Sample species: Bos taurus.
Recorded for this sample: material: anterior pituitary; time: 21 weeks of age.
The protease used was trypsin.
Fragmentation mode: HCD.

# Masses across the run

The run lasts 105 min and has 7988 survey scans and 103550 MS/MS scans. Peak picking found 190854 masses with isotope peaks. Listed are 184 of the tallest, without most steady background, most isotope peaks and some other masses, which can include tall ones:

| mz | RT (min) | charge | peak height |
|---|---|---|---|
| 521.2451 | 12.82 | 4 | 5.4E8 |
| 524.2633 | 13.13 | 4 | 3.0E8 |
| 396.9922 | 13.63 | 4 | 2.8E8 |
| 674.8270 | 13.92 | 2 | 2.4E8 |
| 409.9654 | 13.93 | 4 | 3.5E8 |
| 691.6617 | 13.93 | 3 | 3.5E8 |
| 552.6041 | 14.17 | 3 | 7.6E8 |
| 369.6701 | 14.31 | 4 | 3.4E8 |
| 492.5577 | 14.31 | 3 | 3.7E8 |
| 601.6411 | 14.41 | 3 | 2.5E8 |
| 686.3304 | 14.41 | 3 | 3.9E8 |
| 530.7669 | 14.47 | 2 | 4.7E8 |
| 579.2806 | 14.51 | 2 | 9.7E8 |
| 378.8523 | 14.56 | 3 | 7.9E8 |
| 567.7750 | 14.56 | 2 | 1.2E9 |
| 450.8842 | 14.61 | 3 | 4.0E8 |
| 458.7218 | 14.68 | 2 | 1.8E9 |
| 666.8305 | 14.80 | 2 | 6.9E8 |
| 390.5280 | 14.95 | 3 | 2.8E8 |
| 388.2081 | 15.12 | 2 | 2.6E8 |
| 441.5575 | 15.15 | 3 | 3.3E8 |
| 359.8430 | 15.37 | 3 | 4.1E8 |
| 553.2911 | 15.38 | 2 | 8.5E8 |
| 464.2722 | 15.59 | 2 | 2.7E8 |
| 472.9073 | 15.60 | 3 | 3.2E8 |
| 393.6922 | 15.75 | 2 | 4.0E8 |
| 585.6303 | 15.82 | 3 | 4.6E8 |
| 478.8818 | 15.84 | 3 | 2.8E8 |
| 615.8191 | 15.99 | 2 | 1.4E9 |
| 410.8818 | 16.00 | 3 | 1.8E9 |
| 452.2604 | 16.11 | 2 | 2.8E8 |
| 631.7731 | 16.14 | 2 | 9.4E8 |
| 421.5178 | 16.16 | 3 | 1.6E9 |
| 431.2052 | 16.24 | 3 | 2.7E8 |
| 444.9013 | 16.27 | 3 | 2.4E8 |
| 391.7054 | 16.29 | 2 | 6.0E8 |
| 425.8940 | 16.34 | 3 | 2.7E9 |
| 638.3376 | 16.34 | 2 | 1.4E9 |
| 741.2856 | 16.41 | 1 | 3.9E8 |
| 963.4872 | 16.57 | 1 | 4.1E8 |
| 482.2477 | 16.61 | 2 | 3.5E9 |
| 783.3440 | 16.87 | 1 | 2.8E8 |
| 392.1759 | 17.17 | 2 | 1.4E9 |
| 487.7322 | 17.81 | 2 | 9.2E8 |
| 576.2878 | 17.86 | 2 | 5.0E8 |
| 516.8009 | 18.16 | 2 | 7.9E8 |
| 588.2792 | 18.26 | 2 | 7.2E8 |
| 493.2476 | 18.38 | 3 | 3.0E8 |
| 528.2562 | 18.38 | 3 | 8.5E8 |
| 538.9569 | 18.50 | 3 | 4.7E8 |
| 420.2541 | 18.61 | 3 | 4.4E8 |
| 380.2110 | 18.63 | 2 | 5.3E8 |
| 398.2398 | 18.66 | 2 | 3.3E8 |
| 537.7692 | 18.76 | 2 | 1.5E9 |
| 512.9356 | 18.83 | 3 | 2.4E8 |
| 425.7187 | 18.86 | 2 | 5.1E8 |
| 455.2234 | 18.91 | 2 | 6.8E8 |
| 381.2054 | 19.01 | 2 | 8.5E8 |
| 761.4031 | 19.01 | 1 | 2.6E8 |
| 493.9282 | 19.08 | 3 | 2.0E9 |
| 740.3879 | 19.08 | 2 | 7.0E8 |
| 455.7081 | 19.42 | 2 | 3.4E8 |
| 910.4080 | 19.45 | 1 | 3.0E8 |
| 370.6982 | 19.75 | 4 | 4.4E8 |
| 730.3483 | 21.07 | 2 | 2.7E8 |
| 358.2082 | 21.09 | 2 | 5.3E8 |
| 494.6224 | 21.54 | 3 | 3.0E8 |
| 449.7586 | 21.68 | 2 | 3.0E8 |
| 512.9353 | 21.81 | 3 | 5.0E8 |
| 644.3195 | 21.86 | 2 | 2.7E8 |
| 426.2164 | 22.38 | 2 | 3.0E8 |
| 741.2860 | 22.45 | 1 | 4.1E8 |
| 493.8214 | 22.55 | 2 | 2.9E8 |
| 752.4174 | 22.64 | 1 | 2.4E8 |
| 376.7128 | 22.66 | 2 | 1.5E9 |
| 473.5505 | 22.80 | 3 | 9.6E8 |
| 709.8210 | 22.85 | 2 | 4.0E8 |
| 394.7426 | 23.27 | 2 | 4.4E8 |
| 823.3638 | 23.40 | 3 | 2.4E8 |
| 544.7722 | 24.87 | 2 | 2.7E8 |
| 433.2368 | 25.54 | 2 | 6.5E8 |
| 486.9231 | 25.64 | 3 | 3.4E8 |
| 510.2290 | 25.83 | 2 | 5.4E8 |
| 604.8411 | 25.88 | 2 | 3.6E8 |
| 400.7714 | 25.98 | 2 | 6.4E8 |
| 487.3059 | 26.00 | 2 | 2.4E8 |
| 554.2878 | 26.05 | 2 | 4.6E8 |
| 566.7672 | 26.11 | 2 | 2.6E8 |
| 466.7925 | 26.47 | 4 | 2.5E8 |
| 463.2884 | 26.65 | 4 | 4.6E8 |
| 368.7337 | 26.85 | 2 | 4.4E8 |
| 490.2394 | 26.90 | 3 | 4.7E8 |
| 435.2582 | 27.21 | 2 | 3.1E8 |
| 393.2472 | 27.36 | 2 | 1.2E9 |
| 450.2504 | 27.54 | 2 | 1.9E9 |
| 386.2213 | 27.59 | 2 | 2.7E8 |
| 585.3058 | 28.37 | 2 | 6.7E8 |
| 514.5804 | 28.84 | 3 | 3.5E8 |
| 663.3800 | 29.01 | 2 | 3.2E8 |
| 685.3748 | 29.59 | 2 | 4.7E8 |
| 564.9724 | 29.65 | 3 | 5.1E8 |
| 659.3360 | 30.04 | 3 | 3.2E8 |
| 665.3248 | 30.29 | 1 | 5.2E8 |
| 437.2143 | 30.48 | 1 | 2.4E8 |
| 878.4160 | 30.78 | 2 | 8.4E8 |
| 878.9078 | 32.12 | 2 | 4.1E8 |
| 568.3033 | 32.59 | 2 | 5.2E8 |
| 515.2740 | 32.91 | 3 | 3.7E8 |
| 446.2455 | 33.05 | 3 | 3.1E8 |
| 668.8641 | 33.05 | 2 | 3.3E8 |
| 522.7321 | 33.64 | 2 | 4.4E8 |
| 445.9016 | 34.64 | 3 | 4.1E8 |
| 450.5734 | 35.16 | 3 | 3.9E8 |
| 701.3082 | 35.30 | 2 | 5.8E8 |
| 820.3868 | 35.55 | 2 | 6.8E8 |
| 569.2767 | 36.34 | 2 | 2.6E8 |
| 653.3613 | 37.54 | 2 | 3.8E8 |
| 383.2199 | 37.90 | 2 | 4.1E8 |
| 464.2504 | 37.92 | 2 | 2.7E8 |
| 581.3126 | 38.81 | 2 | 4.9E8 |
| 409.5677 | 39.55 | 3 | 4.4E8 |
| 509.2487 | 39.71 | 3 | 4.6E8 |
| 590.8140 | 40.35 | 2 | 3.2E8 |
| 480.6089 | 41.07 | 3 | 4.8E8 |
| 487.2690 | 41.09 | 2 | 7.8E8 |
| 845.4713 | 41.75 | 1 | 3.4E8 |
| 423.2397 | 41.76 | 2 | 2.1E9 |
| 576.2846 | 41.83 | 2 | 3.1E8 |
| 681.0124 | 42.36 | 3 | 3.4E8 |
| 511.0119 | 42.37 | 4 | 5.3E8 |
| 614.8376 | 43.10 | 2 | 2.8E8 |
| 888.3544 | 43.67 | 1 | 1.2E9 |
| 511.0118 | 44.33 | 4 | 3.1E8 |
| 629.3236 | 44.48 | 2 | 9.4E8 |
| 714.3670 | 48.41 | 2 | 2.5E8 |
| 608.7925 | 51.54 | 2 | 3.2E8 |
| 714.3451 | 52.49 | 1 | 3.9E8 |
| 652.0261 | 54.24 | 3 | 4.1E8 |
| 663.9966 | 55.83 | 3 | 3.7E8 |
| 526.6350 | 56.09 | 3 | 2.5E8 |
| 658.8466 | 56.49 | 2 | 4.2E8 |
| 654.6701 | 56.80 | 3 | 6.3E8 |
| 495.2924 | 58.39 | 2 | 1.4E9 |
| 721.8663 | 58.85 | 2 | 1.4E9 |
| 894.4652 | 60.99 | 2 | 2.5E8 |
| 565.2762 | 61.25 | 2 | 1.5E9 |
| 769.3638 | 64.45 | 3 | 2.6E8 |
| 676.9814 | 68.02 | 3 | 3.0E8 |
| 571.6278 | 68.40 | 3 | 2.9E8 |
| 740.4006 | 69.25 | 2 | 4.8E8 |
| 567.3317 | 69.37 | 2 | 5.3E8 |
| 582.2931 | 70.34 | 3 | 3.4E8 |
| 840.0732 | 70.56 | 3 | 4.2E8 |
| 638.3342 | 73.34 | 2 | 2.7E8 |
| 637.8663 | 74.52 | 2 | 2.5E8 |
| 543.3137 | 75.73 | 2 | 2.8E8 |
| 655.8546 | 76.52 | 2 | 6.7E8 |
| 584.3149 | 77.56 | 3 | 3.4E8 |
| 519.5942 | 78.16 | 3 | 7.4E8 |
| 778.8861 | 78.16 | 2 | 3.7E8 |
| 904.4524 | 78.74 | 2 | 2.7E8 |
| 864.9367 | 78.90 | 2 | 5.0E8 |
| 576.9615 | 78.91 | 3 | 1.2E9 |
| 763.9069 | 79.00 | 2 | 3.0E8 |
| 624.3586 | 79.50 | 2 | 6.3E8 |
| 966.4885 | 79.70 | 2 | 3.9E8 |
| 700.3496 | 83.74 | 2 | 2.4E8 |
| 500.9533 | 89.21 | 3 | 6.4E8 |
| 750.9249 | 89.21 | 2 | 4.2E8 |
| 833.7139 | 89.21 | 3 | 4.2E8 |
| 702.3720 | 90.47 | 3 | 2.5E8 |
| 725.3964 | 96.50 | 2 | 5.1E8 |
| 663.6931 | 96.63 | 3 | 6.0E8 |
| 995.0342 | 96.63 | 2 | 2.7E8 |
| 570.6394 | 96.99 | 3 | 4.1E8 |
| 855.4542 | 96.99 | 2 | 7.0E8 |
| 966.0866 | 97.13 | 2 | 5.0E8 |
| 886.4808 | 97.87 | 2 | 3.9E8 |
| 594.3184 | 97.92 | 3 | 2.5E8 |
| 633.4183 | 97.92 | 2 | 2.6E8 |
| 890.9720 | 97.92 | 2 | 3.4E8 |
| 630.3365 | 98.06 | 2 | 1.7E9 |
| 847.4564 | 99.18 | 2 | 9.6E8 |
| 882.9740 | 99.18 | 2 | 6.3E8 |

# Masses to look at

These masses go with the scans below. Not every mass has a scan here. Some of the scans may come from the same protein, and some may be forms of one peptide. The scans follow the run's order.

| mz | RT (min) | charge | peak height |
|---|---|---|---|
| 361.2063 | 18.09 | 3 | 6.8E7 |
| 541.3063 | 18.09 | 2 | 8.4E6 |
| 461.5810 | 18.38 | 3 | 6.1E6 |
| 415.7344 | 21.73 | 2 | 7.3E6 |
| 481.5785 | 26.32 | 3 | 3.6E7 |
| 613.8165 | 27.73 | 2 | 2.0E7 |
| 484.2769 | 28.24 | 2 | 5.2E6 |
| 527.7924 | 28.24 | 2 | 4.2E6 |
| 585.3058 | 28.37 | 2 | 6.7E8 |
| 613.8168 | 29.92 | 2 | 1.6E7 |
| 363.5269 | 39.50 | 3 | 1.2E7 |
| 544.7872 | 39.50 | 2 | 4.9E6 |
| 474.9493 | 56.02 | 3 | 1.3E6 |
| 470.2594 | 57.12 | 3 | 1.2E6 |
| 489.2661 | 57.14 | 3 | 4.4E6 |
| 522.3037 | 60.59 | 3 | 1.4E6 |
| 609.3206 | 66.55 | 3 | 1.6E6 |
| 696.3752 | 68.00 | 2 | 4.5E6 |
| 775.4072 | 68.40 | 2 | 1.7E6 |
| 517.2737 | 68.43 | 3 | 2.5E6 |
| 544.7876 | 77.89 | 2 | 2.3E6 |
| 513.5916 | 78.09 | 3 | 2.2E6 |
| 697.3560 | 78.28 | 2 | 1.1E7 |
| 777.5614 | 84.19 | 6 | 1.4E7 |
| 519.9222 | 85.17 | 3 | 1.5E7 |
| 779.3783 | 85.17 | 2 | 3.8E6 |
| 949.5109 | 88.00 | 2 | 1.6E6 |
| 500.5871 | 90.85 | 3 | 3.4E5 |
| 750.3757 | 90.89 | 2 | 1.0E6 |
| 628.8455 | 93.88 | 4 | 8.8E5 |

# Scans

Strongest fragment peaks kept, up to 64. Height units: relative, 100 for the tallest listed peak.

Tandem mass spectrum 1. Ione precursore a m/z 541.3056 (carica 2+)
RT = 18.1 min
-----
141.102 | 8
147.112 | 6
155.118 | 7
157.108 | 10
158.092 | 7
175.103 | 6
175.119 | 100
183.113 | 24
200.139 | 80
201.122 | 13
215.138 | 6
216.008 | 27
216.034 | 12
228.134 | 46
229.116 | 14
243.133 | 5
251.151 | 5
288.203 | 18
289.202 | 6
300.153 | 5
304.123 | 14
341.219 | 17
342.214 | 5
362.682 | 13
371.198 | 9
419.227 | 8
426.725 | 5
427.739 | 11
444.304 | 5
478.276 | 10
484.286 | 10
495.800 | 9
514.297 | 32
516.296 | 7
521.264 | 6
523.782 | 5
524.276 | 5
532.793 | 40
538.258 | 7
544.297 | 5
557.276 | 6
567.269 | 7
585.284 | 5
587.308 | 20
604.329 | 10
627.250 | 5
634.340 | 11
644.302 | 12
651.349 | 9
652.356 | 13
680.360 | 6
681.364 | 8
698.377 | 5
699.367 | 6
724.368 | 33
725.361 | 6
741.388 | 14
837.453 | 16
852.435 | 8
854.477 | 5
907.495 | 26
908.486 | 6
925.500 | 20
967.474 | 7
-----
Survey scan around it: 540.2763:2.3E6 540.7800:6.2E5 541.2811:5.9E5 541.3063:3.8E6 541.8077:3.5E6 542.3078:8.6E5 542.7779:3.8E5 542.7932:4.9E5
ID: NLLHC(+57.02)LRR
ID confidence: 99%
From: Prolactin (PRL, P01239)
Matched peaks: y1+ = 175.119, a2+ = 200.139, b2+ = 228.134, prec-NH3++ = 532.793, y5-NH3+ = 724.368, b7+ = 907.495, y4-NH3+ = 587.308, b3+ = 341.219, y6-NH3+ = 837.453, y5+ = 741.388, y5-NH3++ = 362.682, y6++ = 427.739, b4+ = 478.276, y4+ = 604.329, y1-H2O+ = 157.108, y7++ = 484.286, y5++ = 371.198, y6-NH3++ = 419.227, y1-NH3+ = 158.092, y6+ = 854.477, y3+ = 444.304, int. LH = 251.151

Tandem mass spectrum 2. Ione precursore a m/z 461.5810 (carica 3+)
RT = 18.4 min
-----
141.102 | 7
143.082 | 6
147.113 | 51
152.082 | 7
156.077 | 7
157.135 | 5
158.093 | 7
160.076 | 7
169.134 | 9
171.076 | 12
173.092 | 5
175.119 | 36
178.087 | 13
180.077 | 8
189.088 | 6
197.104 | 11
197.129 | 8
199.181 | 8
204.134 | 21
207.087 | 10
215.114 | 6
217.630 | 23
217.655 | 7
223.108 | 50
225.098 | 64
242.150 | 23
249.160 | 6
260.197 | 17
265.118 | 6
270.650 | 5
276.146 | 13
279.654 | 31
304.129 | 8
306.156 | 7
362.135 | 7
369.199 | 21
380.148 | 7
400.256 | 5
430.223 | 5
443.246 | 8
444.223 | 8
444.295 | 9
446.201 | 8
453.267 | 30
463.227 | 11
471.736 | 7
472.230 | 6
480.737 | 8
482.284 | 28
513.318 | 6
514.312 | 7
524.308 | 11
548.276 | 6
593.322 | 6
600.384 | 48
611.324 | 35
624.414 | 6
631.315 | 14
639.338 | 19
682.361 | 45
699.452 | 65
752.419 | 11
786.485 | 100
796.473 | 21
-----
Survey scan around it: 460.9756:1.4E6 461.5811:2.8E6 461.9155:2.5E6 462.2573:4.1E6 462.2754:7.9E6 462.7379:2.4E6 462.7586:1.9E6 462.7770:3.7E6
ID: RDSSK(+57.02)IDTYLK
ID confidence: 40%
From: Prolactin (PRL, P01239), if the peptide is right
Matched peaks: y1+ = 147.113, y5+ = 639.338, y2+ = 260.197, b5+ = 631.315, y6+ = 752.419, y4+ = 524.308, b4+ = 446.201, b8++ = 480.737, b8-H2O++ = 471.736, b8-NH3++ = 472.230

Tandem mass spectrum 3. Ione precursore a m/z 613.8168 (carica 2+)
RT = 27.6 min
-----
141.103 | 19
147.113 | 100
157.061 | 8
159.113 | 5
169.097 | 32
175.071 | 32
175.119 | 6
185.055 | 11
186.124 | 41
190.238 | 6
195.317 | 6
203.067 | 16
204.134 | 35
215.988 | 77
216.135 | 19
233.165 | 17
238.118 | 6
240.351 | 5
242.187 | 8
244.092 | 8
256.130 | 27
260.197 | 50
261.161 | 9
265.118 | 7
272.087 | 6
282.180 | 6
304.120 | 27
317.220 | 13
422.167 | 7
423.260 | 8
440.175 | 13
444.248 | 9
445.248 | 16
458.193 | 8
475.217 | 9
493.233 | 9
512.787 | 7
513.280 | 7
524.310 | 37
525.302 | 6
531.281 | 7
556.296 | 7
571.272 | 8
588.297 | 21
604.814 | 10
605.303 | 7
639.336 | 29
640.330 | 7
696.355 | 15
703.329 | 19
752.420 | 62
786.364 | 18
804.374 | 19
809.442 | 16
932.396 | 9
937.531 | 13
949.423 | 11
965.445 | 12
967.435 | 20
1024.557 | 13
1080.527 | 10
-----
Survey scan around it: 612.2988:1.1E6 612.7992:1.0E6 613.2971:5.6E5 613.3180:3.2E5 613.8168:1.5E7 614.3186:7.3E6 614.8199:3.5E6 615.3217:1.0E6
ID: DSSK(+57.02)IDTYLK
ID confidence: 75%
From: Prolactin (PRL, P01239), if the peptide is right
Matched peaks: y1+ = 147.113, y6+ = 752.420, y2+ = 260.197, y4+ = 524.310, a2+ = 175.071, y5+ = 639.336, b5+ = 588.297, b8+ = 967.435, b7+ = 804.374, b6+ = 703.329, b7-H2O+ = 786.364, b2+ = 203.067, y8+ = 1024.557, y7+ = 937.531, b8-H2O+ = 949.423, b2-H2O+ = 185.055, prec-H2O++ = 604.814, b9+ = 1080.527, b4+ = 475.217, int. IDTY = 493.233, y2-H2O+ = 242.187, b4-NH3+ = 458.193, y3+ = 423.260, b5-NH3+ = 571.272, int. TY = 265.118, prec-NH3++ = 605.303, y8++ = 512.787, y9++ = 556.296, b3-H2O+ = 272.087

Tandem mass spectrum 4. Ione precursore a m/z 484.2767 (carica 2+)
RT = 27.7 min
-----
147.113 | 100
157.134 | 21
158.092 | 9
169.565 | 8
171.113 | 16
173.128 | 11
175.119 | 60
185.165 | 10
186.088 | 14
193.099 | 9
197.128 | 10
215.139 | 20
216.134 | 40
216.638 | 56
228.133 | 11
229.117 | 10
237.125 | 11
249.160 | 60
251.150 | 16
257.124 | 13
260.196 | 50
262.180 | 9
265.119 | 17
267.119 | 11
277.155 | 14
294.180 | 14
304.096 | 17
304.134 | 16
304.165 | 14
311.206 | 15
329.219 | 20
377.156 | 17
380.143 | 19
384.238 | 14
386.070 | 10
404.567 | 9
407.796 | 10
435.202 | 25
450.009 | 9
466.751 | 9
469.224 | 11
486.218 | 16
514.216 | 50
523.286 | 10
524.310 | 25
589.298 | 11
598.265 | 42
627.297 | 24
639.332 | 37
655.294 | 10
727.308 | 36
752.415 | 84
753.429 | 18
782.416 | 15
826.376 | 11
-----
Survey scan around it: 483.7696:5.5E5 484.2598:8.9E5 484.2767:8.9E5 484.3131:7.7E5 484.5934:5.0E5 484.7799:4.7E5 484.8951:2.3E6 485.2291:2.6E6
ID: SKIDTYLK
ID confidence: 98%
From: Prolactin (PRL, P01239)
Matched peaks: y1+ = 147.113, y6+ = 752.415, y2+ = 260.196, b2+ = 216.134, y5+ = 639.332, y4+ = 524.310, b3+ = 329.219, int. DTY = 380.143, b3-H2O+ = 311.206

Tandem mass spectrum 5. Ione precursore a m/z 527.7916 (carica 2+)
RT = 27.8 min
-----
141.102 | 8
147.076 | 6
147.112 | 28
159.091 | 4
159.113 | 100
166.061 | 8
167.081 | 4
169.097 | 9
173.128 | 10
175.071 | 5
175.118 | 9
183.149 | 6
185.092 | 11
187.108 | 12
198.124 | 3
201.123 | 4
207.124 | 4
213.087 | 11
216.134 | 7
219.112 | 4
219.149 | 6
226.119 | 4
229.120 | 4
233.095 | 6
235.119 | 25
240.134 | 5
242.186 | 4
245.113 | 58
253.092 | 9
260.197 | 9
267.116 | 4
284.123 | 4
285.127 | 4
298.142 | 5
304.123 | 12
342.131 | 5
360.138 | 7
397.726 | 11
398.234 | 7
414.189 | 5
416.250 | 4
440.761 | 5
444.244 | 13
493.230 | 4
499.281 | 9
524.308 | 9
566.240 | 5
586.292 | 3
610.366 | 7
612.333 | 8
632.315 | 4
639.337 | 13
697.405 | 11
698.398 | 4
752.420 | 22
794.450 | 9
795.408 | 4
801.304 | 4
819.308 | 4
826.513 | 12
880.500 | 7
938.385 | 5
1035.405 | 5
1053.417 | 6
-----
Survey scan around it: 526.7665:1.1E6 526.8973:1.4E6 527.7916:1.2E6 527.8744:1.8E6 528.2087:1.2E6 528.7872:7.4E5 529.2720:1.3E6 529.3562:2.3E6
Against scan 4, this peptide measures about 87.03 Da heavier. The two peak together, so the shorter may have broken off the longer in the ion source. The peaks in common include that scan's y1+, y2+, y4+, y5+ and y6+. Shifted by that mass: that scan's b3+ to 416.250 (b4+ here).
ID: SSKIDTYLK
ID confidence: 99%
From: Prolactin (PRL, P01239)
Matched peaks: y1+ = 147.112, y6+ = 752.420, y5+ = 639.337, y4+ = 524.308, y2+ = 260.197, a2+ = 147.076, y7++ = 440.761, b2+ = 175.071, b4+ = 416.250, y2-H2O+ = 242.186

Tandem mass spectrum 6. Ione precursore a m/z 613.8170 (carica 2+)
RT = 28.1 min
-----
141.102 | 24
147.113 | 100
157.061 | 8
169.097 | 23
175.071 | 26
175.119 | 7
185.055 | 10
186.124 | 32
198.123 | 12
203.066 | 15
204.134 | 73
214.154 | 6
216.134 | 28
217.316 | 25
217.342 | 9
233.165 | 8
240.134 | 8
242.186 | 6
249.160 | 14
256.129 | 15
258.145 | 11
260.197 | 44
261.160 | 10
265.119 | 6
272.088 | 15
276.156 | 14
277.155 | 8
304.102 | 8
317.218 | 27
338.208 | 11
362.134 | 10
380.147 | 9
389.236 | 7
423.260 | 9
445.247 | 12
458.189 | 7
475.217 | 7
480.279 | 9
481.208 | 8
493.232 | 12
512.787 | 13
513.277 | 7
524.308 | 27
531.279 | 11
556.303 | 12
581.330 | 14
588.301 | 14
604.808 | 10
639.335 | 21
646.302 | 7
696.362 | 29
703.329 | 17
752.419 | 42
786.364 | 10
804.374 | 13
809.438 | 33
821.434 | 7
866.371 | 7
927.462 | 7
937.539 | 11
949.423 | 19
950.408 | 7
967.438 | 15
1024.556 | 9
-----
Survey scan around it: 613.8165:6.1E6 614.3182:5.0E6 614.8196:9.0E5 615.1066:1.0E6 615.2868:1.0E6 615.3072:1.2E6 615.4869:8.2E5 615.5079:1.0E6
Against scan 5, the neutral mass is about 172.05 Da heavier. The peaks in common include scan 5's y1+, y2+, y4+, y5+ and y6+. Shifted by that mass: that scan's b4+ to 588.301 (b5+ here).
ID: DSSK(+57.02)IDTYLK
ID confidence: 75%
From: Prolactin (PRL, P01239), if the peptide is right
Matched peaks: y1+ = 147.113, y2+ = 260.197, y6+ = 752.419, y4+ = 524.308, a2+ = 175.071, y5+ = 639.335, b8-H2O+ = 949.423, b6+ = 703.329, b8+ = 967.438, b2+ = 203.066, b3-H2O+ = 272.088, b5+ = 588.301, int. YL-CO = 249.160, y8++ = 512.787, b7+ = 804.374, int. IDTY = 493.232, y9++ = 556.303, y7+ = 937.539, b2-H2O+ = 185.055, b7-H2O+ = 786.364, prec-H2O++ = 604.808, int. DTY-H2O = 362.134, y3+ = 423.260, int. DTY = 380.147, int. YL = 277.155, b4+ = 475.217, b8-NH3+ = 950.408, b4-NH3+ = 458.189, int. TY = 265.119, y2-H2O+ = 242.186

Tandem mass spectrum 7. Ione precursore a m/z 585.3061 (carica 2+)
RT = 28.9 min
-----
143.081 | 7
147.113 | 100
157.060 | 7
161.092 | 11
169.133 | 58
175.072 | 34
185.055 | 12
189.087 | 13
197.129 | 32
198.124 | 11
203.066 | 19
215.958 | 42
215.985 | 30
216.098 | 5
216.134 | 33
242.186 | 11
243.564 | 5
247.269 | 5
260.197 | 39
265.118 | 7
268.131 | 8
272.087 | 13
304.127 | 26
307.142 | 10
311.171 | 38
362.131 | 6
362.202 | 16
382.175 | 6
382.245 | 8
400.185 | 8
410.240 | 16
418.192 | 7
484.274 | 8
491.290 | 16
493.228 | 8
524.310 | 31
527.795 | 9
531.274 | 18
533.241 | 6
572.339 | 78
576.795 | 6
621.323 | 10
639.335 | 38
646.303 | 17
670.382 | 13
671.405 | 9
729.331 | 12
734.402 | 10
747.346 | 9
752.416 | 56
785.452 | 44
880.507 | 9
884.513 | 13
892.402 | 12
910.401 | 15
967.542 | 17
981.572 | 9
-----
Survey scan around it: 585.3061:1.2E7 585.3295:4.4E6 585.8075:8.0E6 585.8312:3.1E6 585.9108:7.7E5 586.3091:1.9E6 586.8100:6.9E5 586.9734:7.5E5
Compared with scan 5, this peptide measures about 115.03 Da heavier. The peaks in common include scan 5's y1+, y2+, y4+, y5+ and y6+. Shifted by that mass: that scan's b4+ to 531.274 (b5+ here).
ID: DSSKIDTYLK
ID confidence: 99%
From: Prolactin (PRL, P01239)
Matched peaks: y1+ = 147.113, y6+ = 752.416, y2+ = 260.197, y5+ = 639.335, y5-H2O++ = 311.171, a2+ = 175.072, int. SK = 216.134, y4+ = 524.310, b2+ = 203.066, b5+ = 531.274, b6+ = 646.303, y8+ = 967.542, b8+ = 910.401, b3-H2O+ = 272.087, b2-H2O+ = 185.055, b7-H2O+ = 729.331, b8-H2O+ = 892.402, int. SK-H2O = 198.124, y2-H2O+ = 242.186, y5-H2O+ = 621.323, y6-H2O+ = 734.402, b7+ = 747.346, y7+ = 880.507, y9++ = 527.795, int. IDTY = 493.228, y8++ = 484.274, b4-H2O+ = 400.185, b4+ = 418.192, int. TY = 265.118, prec-NH3++ = 576.795

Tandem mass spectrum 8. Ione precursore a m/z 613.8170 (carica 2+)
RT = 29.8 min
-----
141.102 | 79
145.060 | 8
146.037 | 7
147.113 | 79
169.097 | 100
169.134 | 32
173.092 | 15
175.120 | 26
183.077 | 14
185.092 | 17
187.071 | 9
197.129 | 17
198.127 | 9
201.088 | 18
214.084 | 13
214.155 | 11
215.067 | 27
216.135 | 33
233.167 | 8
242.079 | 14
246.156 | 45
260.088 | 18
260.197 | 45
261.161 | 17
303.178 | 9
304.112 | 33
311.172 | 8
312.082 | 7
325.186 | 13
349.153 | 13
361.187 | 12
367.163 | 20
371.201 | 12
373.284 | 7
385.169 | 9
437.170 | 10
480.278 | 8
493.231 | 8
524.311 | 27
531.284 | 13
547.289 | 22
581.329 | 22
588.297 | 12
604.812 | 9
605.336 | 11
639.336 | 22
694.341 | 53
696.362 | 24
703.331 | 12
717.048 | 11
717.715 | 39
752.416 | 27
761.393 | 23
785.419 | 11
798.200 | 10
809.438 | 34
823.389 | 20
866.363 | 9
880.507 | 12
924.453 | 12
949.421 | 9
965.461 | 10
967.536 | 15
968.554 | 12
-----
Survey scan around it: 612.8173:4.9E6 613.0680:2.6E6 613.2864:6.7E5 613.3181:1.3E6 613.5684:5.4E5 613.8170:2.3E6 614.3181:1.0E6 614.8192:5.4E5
Compared with scan 7, this peptide measures about 57.02 Da heavier. Shared peaks include that scan's y1+, y2+, y4+, y5+, y6+, y7+ and y8+. Moved by the same mass: scan 7's b2+ to 260.088, b5+ to 588.297, b6+ to 703.331.
ID: (+57.02)-DSSKIDTYLK
ID confidence: 60%
Alternative assignments: D(+57.02)SSKIDTYLK (prob. 10%)
The fragments leave the site open.
From: Prolactin (PRL, P01239), if the peptide is right
Matched peaks (best match): y1+ = 147.113, y2+ = 260.197, y4+ = 524.311, y6+ = 752.416, y5+ = 639.336, b2+ = 260.088, y8+ = 967.536, b2-H2O+ = 242.079, y7+ = 880.507, b6+ = 703.331, b5+ = 588.297, prec-H2O++ = 604.812, b8-H2O+ = 949.421, y5-H2O++ = 311.172, int. IDTY = 493.231, a1+ = 145.060

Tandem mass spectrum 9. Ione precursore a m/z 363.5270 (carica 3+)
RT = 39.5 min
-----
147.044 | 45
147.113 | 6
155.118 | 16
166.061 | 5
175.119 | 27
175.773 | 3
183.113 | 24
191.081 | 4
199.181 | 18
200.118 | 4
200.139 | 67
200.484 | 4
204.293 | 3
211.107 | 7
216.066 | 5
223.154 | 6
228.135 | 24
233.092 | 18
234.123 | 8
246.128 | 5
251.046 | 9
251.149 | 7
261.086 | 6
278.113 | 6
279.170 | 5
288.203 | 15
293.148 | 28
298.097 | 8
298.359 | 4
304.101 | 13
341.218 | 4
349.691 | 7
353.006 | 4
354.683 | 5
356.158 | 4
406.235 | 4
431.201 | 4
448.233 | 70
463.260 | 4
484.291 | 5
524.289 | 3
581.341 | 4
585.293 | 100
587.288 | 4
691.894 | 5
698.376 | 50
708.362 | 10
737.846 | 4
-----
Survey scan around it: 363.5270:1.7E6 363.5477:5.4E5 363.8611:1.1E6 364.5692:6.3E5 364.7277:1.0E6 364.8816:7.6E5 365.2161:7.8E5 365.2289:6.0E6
ID: YNLLHC(+57.02)LR
ID confidence: 99%
From: Prolactin (PRL, P01239)
Matched peaks: y4+ = 585.293, y3+ = 448.233, int. NL-CO = 200.139, y5+ = 698.376, y4++ = 293.148, y1+ = 175.119, int. NL = 228.135, y2+ = 288.203, int. HC(+57.02) = 298.097, y5++ = 349.691, int. LH = 251.149, b2-NH3+ = 261.086, b2+ = 278.113, int. LH-CO = 223.154, int. NLL = 341.218, y6++ = 406.235, y7++ = 463.260

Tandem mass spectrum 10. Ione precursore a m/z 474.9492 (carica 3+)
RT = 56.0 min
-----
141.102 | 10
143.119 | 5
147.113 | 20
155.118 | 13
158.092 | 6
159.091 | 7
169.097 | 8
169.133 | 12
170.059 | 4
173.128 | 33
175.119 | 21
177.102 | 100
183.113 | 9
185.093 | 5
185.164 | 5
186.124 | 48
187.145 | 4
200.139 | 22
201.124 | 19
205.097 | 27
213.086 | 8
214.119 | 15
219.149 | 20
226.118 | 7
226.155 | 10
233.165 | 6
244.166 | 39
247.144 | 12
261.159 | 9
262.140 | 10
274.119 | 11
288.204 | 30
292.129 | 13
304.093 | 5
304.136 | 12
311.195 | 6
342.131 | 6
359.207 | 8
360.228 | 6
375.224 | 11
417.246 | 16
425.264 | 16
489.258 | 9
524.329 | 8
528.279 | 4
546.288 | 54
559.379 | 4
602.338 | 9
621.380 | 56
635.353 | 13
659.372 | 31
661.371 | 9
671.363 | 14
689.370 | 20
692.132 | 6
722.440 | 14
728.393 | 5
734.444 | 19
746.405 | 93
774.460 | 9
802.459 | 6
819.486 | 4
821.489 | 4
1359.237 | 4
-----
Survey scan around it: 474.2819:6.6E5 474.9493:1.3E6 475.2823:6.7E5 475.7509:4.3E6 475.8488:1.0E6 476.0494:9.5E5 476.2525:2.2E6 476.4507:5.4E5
ID: RFQGLSLPVHLR
ID confidence: 99%
From: Large ribosomal subunit protein mL39 (MRPL39, A0A3Q1M488)
Matched peaks: y5+ = 621.380, y2+ = 288.204, y1+ = 175.119, b6+ = 689.370, y3+ = 425.264, b6-H2O+ = 671.363, a7+ = 774.460, b5+ = 602.338, b4+ = 489.258, y4+ = 524.329, y5++ = 311.195, b7+ = 802.459, y1-NH3+ = 158.092, y7+ = 821.489
Probable co-eluting peptide: GFSLEELR (2+, m/z 475.75): b2+ = 205.097, b3+ = 292.129, y3+ = 417.246, y4+ = 546.288, y5+ = 659.372, y6+ = 746.405

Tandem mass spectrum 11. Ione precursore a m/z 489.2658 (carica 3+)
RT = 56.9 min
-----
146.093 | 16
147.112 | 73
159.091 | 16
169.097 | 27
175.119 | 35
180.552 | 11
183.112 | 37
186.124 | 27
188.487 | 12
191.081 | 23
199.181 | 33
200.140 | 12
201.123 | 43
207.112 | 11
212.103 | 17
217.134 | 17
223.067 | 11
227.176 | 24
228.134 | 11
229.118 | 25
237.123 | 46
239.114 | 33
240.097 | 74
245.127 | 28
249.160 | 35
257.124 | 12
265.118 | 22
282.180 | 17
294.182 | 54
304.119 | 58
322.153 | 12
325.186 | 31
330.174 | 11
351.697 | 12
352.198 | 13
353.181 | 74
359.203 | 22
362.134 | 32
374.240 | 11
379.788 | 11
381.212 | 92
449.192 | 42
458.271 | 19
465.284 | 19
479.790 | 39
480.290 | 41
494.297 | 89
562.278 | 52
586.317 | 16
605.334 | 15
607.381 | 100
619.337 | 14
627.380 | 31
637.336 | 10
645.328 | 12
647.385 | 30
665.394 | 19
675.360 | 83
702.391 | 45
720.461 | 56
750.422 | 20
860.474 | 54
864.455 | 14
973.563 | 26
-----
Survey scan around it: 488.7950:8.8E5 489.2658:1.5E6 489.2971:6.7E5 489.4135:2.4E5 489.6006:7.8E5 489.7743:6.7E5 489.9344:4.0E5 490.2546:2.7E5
ID: IDTYLK(+57.02)LLNC(+57.02)R
ID confidence: 90%
From: Prolactin (PRL, P01239)
Matched peaks: y5+ = 675.360, y6+ = 860.474, y4+ = 562.278, a2+ = 201.123, y3+ = 449.192, y1+ = 175.119, y7+ = 973.563, b2+ = 229.118, y9++ = 619.337, b10-H2O++ = 637.336

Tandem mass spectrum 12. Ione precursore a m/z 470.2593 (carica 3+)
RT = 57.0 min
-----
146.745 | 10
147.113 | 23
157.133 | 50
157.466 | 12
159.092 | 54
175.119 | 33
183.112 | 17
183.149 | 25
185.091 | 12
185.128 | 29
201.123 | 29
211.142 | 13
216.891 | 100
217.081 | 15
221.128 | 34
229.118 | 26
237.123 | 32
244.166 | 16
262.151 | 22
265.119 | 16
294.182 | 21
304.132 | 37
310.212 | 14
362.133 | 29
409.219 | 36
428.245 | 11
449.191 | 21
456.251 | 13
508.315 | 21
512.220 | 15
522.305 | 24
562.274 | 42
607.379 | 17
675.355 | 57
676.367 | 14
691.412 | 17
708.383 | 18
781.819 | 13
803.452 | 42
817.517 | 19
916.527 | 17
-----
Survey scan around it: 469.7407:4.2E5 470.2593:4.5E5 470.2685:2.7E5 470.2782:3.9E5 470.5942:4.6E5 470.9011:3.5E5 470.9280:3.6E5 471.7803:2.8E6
Against scan 11, this peptide measures about 57.02 Da lighter. Recurring here: scan 11's b2+, y1+, y3+, y4+ and y5+. Moved by the same mass: that scan's y6+ to 803.452, y7+ to 916.527.
ID: IDTYLKLLNC(+57.02)R
ID confidence: 99%
From: Prolactin (PRL, P01239)
Matched peaks: y5+ = 675.355, y4+ = 562.274, y6+ = 803.452, y1+ = 175.119, a2+ = 201.123, b2+ = 229.118, y3+ = 449.191, y7+ = 916.527

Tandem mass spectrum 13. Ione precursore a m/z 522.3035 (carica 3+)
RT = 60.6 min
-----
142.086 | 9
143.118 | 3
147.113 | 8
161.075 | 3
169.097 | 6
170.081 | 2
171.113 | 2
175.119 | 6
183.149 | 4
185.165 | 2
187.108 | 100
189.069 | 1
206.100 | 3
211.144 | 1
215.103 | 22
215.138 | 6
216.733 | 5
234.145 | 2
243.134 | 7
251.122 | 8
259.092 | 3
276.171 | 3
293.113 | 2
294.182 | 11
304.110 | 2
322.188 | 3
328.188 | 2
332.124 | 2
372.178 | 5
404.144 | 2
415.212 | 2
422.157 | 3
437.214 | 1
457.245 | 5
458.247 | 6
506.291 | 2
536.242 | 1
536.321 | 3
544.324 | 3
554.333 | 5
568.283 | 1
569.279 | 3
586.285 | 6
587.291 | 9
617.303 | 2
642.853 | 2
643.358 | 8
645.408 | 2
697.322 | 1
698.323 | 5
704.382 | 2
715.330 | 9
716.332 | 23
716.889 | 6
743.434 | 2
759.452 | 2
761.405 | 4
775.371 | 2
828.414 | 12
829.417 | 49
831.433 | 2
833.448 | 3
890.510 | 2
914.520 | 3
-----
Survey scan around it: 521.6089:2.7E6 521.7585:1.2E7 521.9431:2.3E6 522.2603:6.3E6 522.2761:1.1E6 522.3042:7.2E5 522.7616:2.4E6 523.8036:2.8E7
ID: AGKPLSPPLDEILSK
ID confidence: 90%
From: Elastin microfibril interfacer 3 (EMILIN3, F1N2E4)
Matched peaks: y1+ = 147.113, b4-NH3++ = 169.097, b6+ = 554.333, y8+ = 914.520, b6-H2O+ = 536.321, y6+ = 704.382, y9++ = 506.291, y2+ = 234.145
Probable co-eluting peptide: DVIEEYFK (2+, m/z 521.76): b2+ = 215.103, y2+ = 294.182, b3+ = 328.188, y3+ = 457.245, y4+ = 586.285, y5+ = 715.330, y6+ = 828.414

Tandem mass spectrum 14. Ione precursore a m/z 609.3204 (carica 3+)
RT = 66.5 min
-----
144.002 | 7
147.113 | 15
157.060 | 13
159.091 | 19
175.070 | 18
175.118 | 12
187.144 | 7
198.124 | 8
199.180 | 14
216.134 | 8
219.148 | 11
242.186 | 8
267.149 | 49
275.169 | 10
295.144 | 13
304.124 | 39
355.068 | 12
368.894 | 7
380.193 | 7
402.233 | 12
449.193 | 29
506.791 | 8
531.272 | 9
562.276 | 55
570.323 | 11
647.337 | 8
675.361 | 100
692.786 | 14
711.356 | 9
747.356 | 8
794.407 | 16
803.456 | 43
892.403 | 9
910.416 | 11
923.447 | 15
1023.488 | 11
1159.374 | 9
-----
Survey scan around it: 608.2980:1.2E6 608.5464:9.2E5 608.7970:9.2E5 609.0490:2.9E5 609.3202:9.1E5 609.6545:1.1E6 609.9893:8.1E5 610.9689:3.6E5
Relative to scan 11, this peptide measures about 360.16 Da heavier. Shared peaks include that scan's y1+, y3+, y4+ and y5+.
ID: DSSKIDTYLKLLNC(+57.02)R
ID confidence: 99%
From: Prolactin (PRL, P01239)
Matched peaks: y5+ = 675.361, y4+ = 562.276, y6+ = 803.456, y3+ = 449.193, a2+ = 175.070, y6++ = 402.233, y1+ = 175.118, b8+ = 910.416, b9+ = 1023.488, b5+ = 531.272, b8-H2O+ = 892.403, int. KI = 242.186, int. SK = 216.134, b7+ = 747.356, int. SK-H2O = 198.124

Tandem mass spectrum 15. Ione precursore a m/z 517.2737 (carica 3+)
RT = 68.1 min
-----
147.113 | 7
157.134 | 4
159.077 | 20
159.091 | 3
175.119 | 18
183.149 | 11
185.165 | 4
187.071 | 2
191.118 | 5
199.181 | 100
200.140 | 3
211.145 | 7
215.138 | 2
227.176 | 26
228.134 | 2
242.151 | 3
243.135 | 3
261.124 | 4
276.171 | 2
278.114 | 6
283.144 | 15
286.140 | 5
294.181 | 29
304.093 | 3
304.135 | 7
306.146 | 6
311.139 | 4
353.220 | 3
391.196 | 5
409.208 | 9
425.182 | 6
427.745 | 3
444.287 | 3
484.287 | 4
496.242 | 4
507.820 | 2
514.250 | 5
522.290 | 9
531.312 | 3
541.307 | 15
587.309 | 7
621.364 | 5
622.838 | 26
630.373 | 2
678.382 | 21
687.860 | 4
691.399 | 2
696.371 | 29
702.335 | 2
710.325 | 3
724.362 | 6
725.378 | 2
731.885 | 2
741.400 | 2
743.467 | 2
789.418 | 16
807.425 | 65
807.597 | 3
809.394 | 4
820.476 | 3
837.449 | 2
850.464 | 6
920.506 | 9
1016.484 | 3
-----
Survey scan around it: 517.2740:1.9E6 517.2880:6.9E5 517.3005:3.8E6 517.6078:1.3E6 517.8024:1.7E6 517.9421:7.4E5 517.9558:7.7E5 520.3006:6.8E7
Relative to scan 1, the neutral mass is about 468.20 Da heavier. Recurring here: scan 1's y1+, y5+, y6++ and y7++.
ID: SAFYNLLHC(+57.02)LRR
ID confidence: 99%
From: Prolactin (PRL, P01239)
Matched peaks: y10++ = 696.371, y9++ = 622.838, b2+ = 159.077, y1+ = 175.119, y8++ = 541.307, y4-NH3+ = 587.309, b3+ = 306.146, int. FYN = 425.182, y5-NH3+ = 724.362, int. YNL = 391.196, y7++ = 484.287, y10-NH3++ = 687.860, y6++ = 427.745, y5+ = 741.400, y11++ = 731.885, y6-NH3+ = 837.449

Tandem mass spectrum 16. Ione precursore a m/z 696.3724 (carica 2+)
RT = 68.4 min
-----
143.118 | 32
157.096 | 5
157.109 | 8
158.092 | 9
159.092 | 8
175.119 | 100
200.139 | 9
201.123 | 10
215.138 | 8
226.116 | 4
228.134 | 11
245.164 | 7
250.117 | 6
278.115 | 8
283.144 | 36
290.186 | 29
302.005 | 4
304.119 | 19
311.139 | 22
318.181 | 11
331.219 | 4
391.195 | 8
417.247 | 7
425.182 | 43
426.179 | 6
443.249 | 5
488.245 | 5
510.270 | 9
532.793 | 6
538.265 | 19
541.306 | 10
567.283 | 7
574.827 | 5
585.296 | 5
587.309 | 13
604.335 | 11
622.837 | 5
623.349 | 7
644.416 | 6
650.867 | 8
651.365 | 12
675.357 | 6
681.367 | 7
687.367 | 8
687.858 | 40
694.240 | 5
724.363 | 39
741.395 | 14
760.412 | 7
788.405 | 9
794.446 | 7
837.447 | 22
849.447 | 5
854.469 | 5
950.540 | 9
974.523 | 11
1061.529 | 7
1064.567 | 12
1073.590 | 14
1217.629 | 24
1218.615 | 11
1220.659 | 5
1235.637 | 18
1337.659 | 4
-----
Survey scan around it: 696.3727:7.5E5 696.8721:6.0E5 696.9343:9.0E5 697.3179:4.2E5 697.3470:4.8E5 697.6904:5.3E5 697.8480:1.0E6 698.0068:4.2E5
Relative to scan 15, this peptide measures about 158.07 Da lighter. Shared peaks include scan 15's y1+, y5+, y8++ and y9++.
ID: FYNLLHC(+57.02)LRR
ID confidence: 99%
From: Prolactin (PRL, P01239)
Matched peaks: y1+ = 175.119, b3+ = 425.182, prec-NH3++ = 687.858, y5-NH3+ = 724.363, a2+ = 283.144, b9+ = 1217.629, y6-NH3+ = 837.447, b2+ = 311.139, b4+ = 538.265, y5+ = 741.395, y4-NH3+ = 587.309, y8-NH3+ = 1064.567, y4+ = 604.335, int. NL = 228.134, y8++ = 541.306, a4+ = 510.270, y1-NH3+ = 158.092, y7-NH3+ = 950.540, int. NL-CO = 200.139, b6+ = 788.405, y1-H2O+ = 157.109, int. YNL = 391.195, prec-H2O++ = 687.367, int. YN = 278.115, b8+ = 1061.529, a6+ = 760.412, int. HC(+57.02)LR = 567.283, y8-NH3++ = 532.793, int. YN-CO = 250.117, y6+ = 854.469, y9++ = 622.837, y2+ = 331.219

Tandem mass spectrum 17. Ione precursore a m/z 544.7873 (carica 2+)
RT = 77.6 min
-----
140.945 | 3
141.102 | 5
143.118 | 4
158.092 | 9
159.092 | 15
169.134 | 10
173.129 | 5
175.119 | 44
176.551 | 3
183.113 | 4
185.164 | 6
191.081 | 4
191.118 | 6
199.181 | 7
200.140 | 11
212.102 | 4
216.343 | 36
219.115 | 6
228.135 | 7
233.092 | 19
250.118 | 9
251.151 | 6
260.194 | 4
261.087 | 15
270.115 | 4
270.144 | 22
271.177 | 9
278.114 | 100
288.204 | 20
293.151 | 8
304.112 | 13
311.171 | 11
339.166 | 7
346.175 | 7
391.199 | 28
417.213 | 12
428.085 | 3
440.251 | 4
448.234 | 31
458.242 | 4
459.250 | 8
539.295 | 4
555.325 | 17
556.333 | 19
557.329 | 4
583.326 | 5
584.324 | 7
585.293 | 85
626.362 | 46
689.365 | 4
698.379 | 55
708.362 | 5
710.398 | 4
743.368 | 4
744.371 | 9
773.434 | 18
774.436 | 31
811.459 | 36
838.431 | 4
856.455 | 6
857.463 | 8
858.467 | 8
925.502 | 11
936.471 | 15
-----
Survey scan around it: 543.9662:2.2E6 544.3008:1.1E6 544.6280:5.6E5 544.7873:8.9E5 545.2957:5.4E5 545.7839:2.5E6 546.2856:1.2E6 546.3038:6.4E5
Same neutral mass as scan 9, at another charge, but 38 min later. The peaks in common include scan 9's b2+, y1+, y2+, y3+, y4+, y4++ and y5+.
ID: YNLLHC(+57.02)LR
ID confidence: 99%
From: Prolactin (PRL, P01239)
Matched peaks: b2+ = 278.114, y4+ = 585.293, y5+ = 698.379, y1+ = 175.119, y6+ = 811.459, y3+ = 448.234, b3+ = 391.199, y2+ = 288.204, b2-NH3+ = 261.087, y7+ = 925.502, int. NL-CO = 200.140, a2+ = 250.118, y2-NH3+ = 271.177, y1-NH3+ = 158.092, y4++ = 293.151, int. NL = 228.135, int. LH = 251.151

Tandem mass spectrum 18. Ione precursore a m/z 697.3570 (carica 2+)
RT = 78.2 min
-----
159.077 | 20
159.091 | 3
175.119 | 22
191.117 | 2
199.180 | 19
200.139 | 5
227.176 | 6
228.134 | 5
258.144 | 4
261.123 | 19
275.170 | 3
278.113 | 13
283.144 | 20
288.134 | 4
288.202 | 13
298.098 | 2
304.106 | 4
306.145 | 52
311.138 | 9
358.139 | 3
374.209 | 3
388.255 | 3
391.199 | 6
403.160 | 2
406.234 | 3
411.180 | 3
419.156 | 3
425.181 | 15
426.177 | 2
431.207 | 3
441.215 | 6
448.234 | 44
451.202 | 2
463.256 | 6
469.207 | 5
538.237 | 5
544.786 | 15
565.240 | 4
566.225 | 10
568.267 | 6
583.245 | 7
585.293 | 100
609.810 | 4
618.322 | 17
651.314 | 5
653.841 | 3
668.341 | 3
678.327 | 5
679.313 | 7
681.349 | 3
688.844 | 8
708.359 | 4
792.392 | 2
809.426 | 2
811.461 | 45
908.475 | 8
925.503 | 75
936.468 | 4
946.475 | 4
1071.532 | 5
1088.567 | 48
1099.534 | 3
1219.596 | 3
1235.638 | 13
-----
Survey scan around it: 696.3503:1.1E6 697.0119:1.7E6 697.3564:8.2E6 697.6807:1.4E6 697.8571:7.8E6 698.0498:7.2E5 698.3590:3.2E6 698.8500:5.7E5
Relative to scan 15, the neutral mass is about 156.10 Da lighter. The peaks in common include scan 15's b2+, b3+ and y1+. Shifted by that mass, divided by the ion's charge: scan 15's y5+ to 585.293 (y4+ here), y7++ to 406.234 (y6++ here), y8++ to 463.256 (y7++ here), y9++ to 544.786 (y8++ here), y10++ to 618.322 (y9++ here).
ID: SAFYNLLHC(+57.02)LR
ID confidence: 99%
From: Prolactin (PRL, P01239)
Matched peaks: y4+ = 585.293, y7+ = 925.503, b3+ = 306.145, y8+ = 1088.567, y6+ = 811.461, y3+ = 448.234, y1+ = 175.119, b2+ = 159.077, int. FY-CO = 283.144, int. LL-CO = 199.180, y9++ = 618.322, int. FYN = 425.181, y8++ = 544.786, y9+ = 1235.638, int. YN = 278.113, y2+ = 288.202, b5-NH3+ = 566.225, int. FY = 311.138, prec-NH3++ = 688.844, y7-NH3+ = 908.475, b6-NH3+ = 679.313, a4+ = 441.215, int. LL = 227.176, y7++ = 463.256, y4-NH3+ = 568.267, int. YNL = 391.199, int. NL-CO = 200.139, b4+ = 469.207, y8-NH3+ = 1071.532, b6-H2O+ = 678.327, int. NL = 228.134, b3-H2O+ = 288.134, b5-H2O+ = 565.240, b8+ = 946.475, y9-NH3++ = 609.810, y5-NH3+ = 681.349, b10+ = 1219.596, int. LHC(+57.02) = 411.180, y6++ = 406.234, y3-NH3+ = 431.207, y10++ = 653.841, b7-NH3+ = 792.392, b7+ = 809.426, int. HC(+57.02) = 298.098, b4-H2O+ = 451.202

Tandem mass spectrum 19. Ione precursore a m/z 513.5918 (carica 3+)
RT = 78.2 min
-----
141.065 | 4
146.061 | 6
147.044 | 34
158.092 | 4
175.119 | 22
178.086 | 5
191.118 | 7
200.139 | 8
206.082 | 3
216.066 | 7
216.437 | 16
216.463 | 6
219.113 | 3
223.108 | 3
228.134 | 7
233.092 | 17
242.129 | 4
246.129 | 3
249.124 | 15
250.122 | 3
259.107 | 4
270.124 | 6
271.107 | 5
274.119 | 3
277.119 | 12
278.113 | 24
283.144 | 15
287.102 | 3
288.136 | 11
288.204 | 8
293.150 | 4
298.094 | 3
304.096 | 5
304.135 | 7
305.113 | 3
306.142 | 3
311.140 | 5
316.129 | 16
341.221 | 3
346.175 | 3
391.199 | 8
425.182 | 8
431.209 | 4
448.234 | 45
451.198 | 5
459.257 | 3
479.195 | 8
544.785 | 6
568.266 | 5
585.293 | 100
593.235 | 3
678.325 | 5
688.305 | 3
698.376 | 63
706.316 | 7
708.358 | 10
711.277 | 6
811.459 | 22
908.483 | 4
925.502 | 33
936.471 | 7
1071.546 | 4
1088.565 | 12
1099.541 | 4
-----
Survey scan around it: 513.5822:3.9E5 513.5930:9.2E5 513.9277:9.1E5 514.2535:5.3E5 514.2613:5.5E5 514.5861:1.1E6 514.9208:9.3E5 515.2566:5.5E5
Relative to scan 18, the neutral mass is about 145.05 Da heavier. The peaks in common include that scan's y1+, y2+, y3+, y4+, y6+, y7+, y8+ and y8++. Shifted by that mass: scan 18's b3+ to 451.198 (b4+ here).
ID: YS(-18.01)AFYNLLHC(+57.02)LR
ID confidence: 85%
From: Prolactin (PRL, P01239)
Matched peaks: y4+ = 585.293, y5+ = 698.376, y3+ = 448.234, y7+ = 925.502, int. YN = 278.113, y6+ = 811.459, y1+ = 175.119, b2+ = 233.092, int. FY-CO = 283.144, y8+ = 1088.565, int. S(-18.01)AF = 288.136, y2+ = 288.204, int. YNL = 391.199, int. FYN = 425.182, int. NL-CO = 200.139, b8-H2O+ = 936.471, int. AF-CO = 191.118, int. NL = 228.134, int. S(-18.01)AF-H2O = 270.124, b6-NH3+ = 711.277, y8++ = 544.785, int. FY = 311.140, b4+ = 451.198, y4-NH3+ = 568.266, y4++ = 293.150, y8-NH3+ = 1071.546, int. S(-18.01)A = 141.065, y1-NH3+ = 158.092, y7-NH3+ = 908.483, y3-NH3+ = 431.209, int. HC(+57.02) = 298.094, int. AF = 219.113, int. NLL = 341.221

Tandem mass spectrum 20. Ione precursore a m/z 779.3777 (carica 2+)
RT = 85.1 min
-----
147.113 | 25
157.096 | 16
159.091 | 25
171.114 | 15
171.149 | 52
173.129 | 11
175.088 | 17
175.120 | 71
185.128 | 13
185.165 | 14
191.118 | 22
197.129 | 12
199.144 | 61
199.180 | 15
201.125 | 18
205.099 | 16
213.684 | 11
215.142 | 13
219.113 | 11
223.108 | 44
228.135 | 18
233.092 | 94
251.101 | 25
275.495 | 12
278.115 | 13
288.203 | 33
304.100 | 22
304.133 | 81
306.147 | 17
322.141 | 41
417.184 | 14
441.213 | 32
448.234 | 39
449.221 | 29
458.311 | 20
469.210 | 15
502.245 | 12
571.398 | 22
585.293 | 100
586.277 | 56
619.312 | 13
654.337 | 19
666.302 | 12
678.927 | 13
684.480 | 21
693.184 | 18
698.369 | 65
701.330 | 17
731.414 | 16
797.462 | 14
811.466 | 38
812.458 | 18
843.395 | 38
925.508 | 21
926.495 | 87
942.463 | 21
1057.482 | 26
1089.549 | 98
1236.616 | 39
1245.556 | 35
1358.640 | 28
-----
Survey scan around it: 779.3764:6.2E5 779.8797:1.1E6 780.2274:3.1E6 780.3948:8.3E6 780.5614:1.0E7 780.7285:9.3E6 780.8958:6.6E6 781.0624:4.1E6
Against scan 19, the neutral mass is about 18.99 Da heavier. Recurring here: scan 19's y1+, y2+, y3+, y4+, y5+ and y6+.
ID: YSAFYN(+0.98)LLHC(+57.02)LR
ID confidence: 98%
From: Prolactin (PRL, P01239)
Matched peaks: y4+ = 585.293, y8+ = 1089.549, b2-H2O+ = 233.092, y7+ = 926.495, b3-H2O+ = 304.133, y1+ = 175.120, y5+ = 698.369, a2+ = 223.108, b3+ = 322.141, y3+ = 448.234, y9+ = 1236.616, y6+ = 811.466, y2+ = 288.203, a4+ = 441.213, b2+ = 251.101, int. AF-CO = 191.118, y10++ = 654.337, int. SAF = 306.147, b4+ = 469.210, int. AF = 219.113

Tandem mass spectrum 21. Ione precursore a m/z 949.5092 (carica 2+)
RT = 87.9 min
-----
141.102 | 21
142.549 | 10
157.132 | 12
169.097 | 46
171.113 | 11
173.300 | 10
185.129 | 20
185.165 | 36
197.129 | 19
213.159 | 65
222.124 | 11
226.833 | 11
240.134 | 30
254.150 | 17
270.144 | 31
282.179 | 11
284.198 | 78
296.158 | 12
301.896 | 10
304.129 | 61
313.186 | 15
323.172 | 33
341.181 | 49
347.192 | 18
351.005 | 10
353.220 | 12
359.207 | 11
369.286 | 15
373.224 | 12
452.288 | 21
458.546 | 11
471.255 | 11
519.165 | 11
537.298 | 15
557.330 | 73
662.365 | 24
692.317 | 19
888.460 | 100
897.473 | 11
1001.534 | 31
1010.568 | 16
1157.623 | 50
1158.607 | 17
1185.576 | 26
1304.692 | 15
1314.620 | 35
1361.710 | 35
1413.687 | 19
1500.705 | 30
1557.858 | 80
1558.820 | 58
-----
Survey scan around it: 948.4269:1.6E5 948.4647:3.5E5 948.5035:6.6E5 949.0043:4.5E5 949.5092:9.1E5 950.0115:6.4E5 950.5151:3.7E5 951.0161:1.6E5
ID: APATPVGFGVIPEGFVSPR
ID confidence: 99%
From: Elastin microfibril interfacer 3 (EMILIN3, F1N2E4)
Matched peaks: y8+ = 888.460, y15+ = 1557.858, int. VI = 213.159, y11+ = 1157.623, b4+ = 341.181, b2+ = 169.097, int. VI-CO = 185.165, y13+ = 1361.710, b4-H2O+ = 323.172, int. PAT = 270.144, y9+ = 1001.534, b3+ = 240.134, y6+ = 662.365, a2+ = 141.102, int. PV = 197.129, int. PVG = 254.150, b11+ = 1010.568, y12+ = 1304.692, a4+ = 313.186, b6+ = 537.298, y3+ = 359.207, b10+ = 897.473, b3-H2O+ = 222.124

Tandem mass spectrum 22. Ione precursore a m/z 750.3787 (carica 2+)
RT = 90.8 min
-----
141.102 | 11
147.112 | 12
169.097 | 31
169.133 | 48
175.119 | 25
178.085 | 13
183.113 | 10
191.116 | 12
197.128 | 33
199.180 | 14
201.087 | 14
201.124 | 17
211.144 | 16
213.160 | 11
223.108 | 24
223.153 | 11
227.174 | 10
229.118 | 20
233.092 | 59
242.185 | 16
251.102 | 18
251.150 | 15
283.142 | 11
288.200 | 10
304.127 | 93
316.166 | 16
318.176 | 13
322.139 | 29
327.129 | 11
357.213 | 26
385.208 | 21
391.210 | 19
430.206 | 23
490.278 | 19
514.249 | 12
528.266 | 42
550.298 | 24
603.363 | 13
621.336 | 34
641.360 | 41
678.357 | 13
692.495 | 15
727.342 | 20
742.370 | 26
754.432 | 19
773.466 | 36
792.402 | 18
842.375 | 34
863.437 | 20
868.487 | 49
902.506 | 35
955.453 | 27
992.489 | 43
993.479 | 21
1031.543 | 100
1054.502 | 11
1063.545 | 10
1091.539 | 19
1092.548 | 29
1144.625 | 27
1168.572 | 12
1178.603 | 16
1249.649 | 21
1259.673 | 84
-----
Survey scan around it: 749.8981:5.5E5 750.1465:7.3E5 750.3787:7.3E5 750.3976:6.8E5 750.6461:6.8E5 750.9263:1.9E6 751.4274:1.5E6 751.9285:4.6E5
Compared with scan 20, this peptide measures about 58.00 Da lighter. Shared peaks include that scan's b2+, b3+, y1+ and y2+. Moved by the same mass: that scan's y7+ to 868.487, y8+ to 1031.543, y9+ to 1178.603.
ID: YSAFYNLLHCLR
ID confidence: 99%
From: Prolactin (PRL, P01239)
Matched peaks: y8+ = 1031.543, b3-H2O+ = 304.127, b2-H2O+ = 233.092, y7+ = 868.487, y4+ = 528.266, y5+ = 641.360, b7-NH3+ = 842.375, b3+ = 322.139, b8-NH3+ = 955.453, y1+ = 175.119, a2+ = 223.108, y10+ = 1249.649, y6+ = 754.432, y3+ = 391.210, b9-H2O+ = 1091.539, b2+ = 251.102, y9+ = 1178.603, int. LH = 251.150, int. LL-CO = 199.180, int. LH-CO = 223.153, int. LL = 227.174, y2+ = 288.200

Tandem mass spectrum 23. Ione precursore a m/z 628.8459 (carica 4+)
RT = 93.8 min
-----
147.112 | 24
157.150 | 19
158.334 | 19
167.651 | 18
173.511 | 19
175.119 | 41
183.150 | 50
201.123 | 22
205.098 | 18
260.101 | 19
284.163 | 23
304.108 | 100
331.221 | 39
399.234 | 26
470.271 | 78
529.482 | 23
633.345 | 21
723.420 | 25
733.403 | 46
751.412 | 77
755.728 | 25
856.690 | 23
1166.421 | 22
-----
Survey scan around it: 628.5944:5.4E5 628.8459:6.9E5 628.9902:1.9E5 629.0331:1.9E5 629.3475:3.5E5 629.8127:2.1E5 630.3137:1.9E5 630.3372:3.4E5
ID: LREAPPSPLTSLALLDEYVDRR via the M+1 peak
ID confidence: 90%
From: Elastin microfibril interfacer 3 (EMILIN3, F1N2E4)
Matched peaks: b4+ = 470.271, b7+ = 751.412, b7-H2O+ = 733.403, y1+ = 175.119, y2+ = 331.221, b3+ = 399.234, b5++ = 284.163, int. SL = 201.123

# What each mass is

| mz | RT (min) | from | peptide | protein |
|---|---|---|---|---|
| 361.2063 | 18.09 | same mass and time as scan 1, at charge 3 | NLLHC(+57.02)LRR | PRL |
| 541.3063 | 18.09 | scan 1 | NLLHC(+57.02)LRR | PRL |
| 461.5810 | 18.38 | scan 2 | RDSSK(+57.02)IDTYLK (only a guess) | PRL, if the peptide is right |
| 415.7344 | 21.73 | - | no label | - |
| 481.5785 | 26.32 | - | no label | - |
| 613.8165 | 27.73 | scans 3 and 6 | DSSK(+57.02)IDTYLK (uncertain) | PRL, if the peptide is right |
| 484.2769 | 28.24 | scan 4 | SKIDTYLK | PRL |
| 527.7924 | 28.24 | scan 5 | SSKIDTYLK | PRL |
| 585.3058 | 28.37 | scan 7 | DSSKIDTYLK | PRL |
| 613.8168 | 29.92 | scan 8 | (+57.02)-DSSKIDTYLK (uncertain) | PRL, if the peptide is right |
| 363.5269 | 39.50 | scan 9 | YNLLHC(+57.02)LR | PRL |
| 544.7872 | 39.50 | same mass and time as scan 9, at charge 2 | YNLLHC(+57.02)LR | PRL |
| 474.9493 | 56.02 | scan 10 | RFQGLSLPVHLR | MRPL39 |
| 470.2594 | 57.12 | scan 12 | IDTYLKLLNC(+57.02)R | PRL |
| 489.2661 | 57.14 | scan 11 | IDTYLK(+57.02)LLNC(+57.02)R | PRL |
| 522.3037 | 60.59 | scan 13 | AGKPLSPPLDEILSK | EMILIN3 |
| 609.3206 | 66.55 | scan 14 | DSSKIDTYLKLLNC(+57.02)R | PRL |
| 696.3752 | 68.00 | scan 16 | FYNLLHC(+57.02)LRR | PRL |
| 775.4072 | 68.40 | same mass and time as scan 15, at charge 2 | SAFYNLLHC(+57.02)LRR | PRL |
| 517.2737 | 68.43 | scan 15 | SAFYNLLHC(+57.02)LRR | PRL |
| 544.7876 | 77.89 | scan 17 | YNLLHC(+57.02)LR | PRL |
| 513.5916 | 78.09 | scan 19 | YS(-18.01)AFYNLLHC(+57.02)LR | PRL |
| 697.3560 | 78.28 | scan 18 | SAFYNLLHC(+57.02)LR | PRL |
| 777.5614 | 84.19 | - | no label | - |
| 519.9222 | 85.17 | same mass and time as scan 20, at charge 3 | YSAFYN(+0.98)LLHC(+57.02)LR | PRL |
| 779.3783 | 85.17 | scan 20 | YSAFYN(+0.98)LLHC(+57.02)LR | PRL |
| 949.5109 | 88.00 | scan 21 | APATPVGFGVIPEGFVSPR | EMILIN3 |
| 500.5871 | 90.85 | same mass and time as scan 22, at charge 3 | YSAFYNLLHCLR | PRL |
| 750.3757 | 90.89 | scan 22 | YSAFYNLLHCLR | PRL |
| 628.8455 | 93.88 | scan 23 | LREAPPSPLTSLALLDEYVDRR via the M+1 peak | EMILIN3 |

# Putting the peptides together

- Scans 1, 4, 5, 7, 9, 11, 12, 14, 15, 16, 17, 18, 19, 20 and 22: 11 peptides of Prolactin (PRL, P01239). These scans cover residues 195-222 of its 229 residues. Scans 2, 3, 6 and 8 may belong here too.
- Scans 13, 21 and 23: 3 peptides of Elastin microfibril interfacer 3 (EMILIN3, F1N2E4). These scans cover residues 343-361, 364-378 and 410-431 of its 890 residues.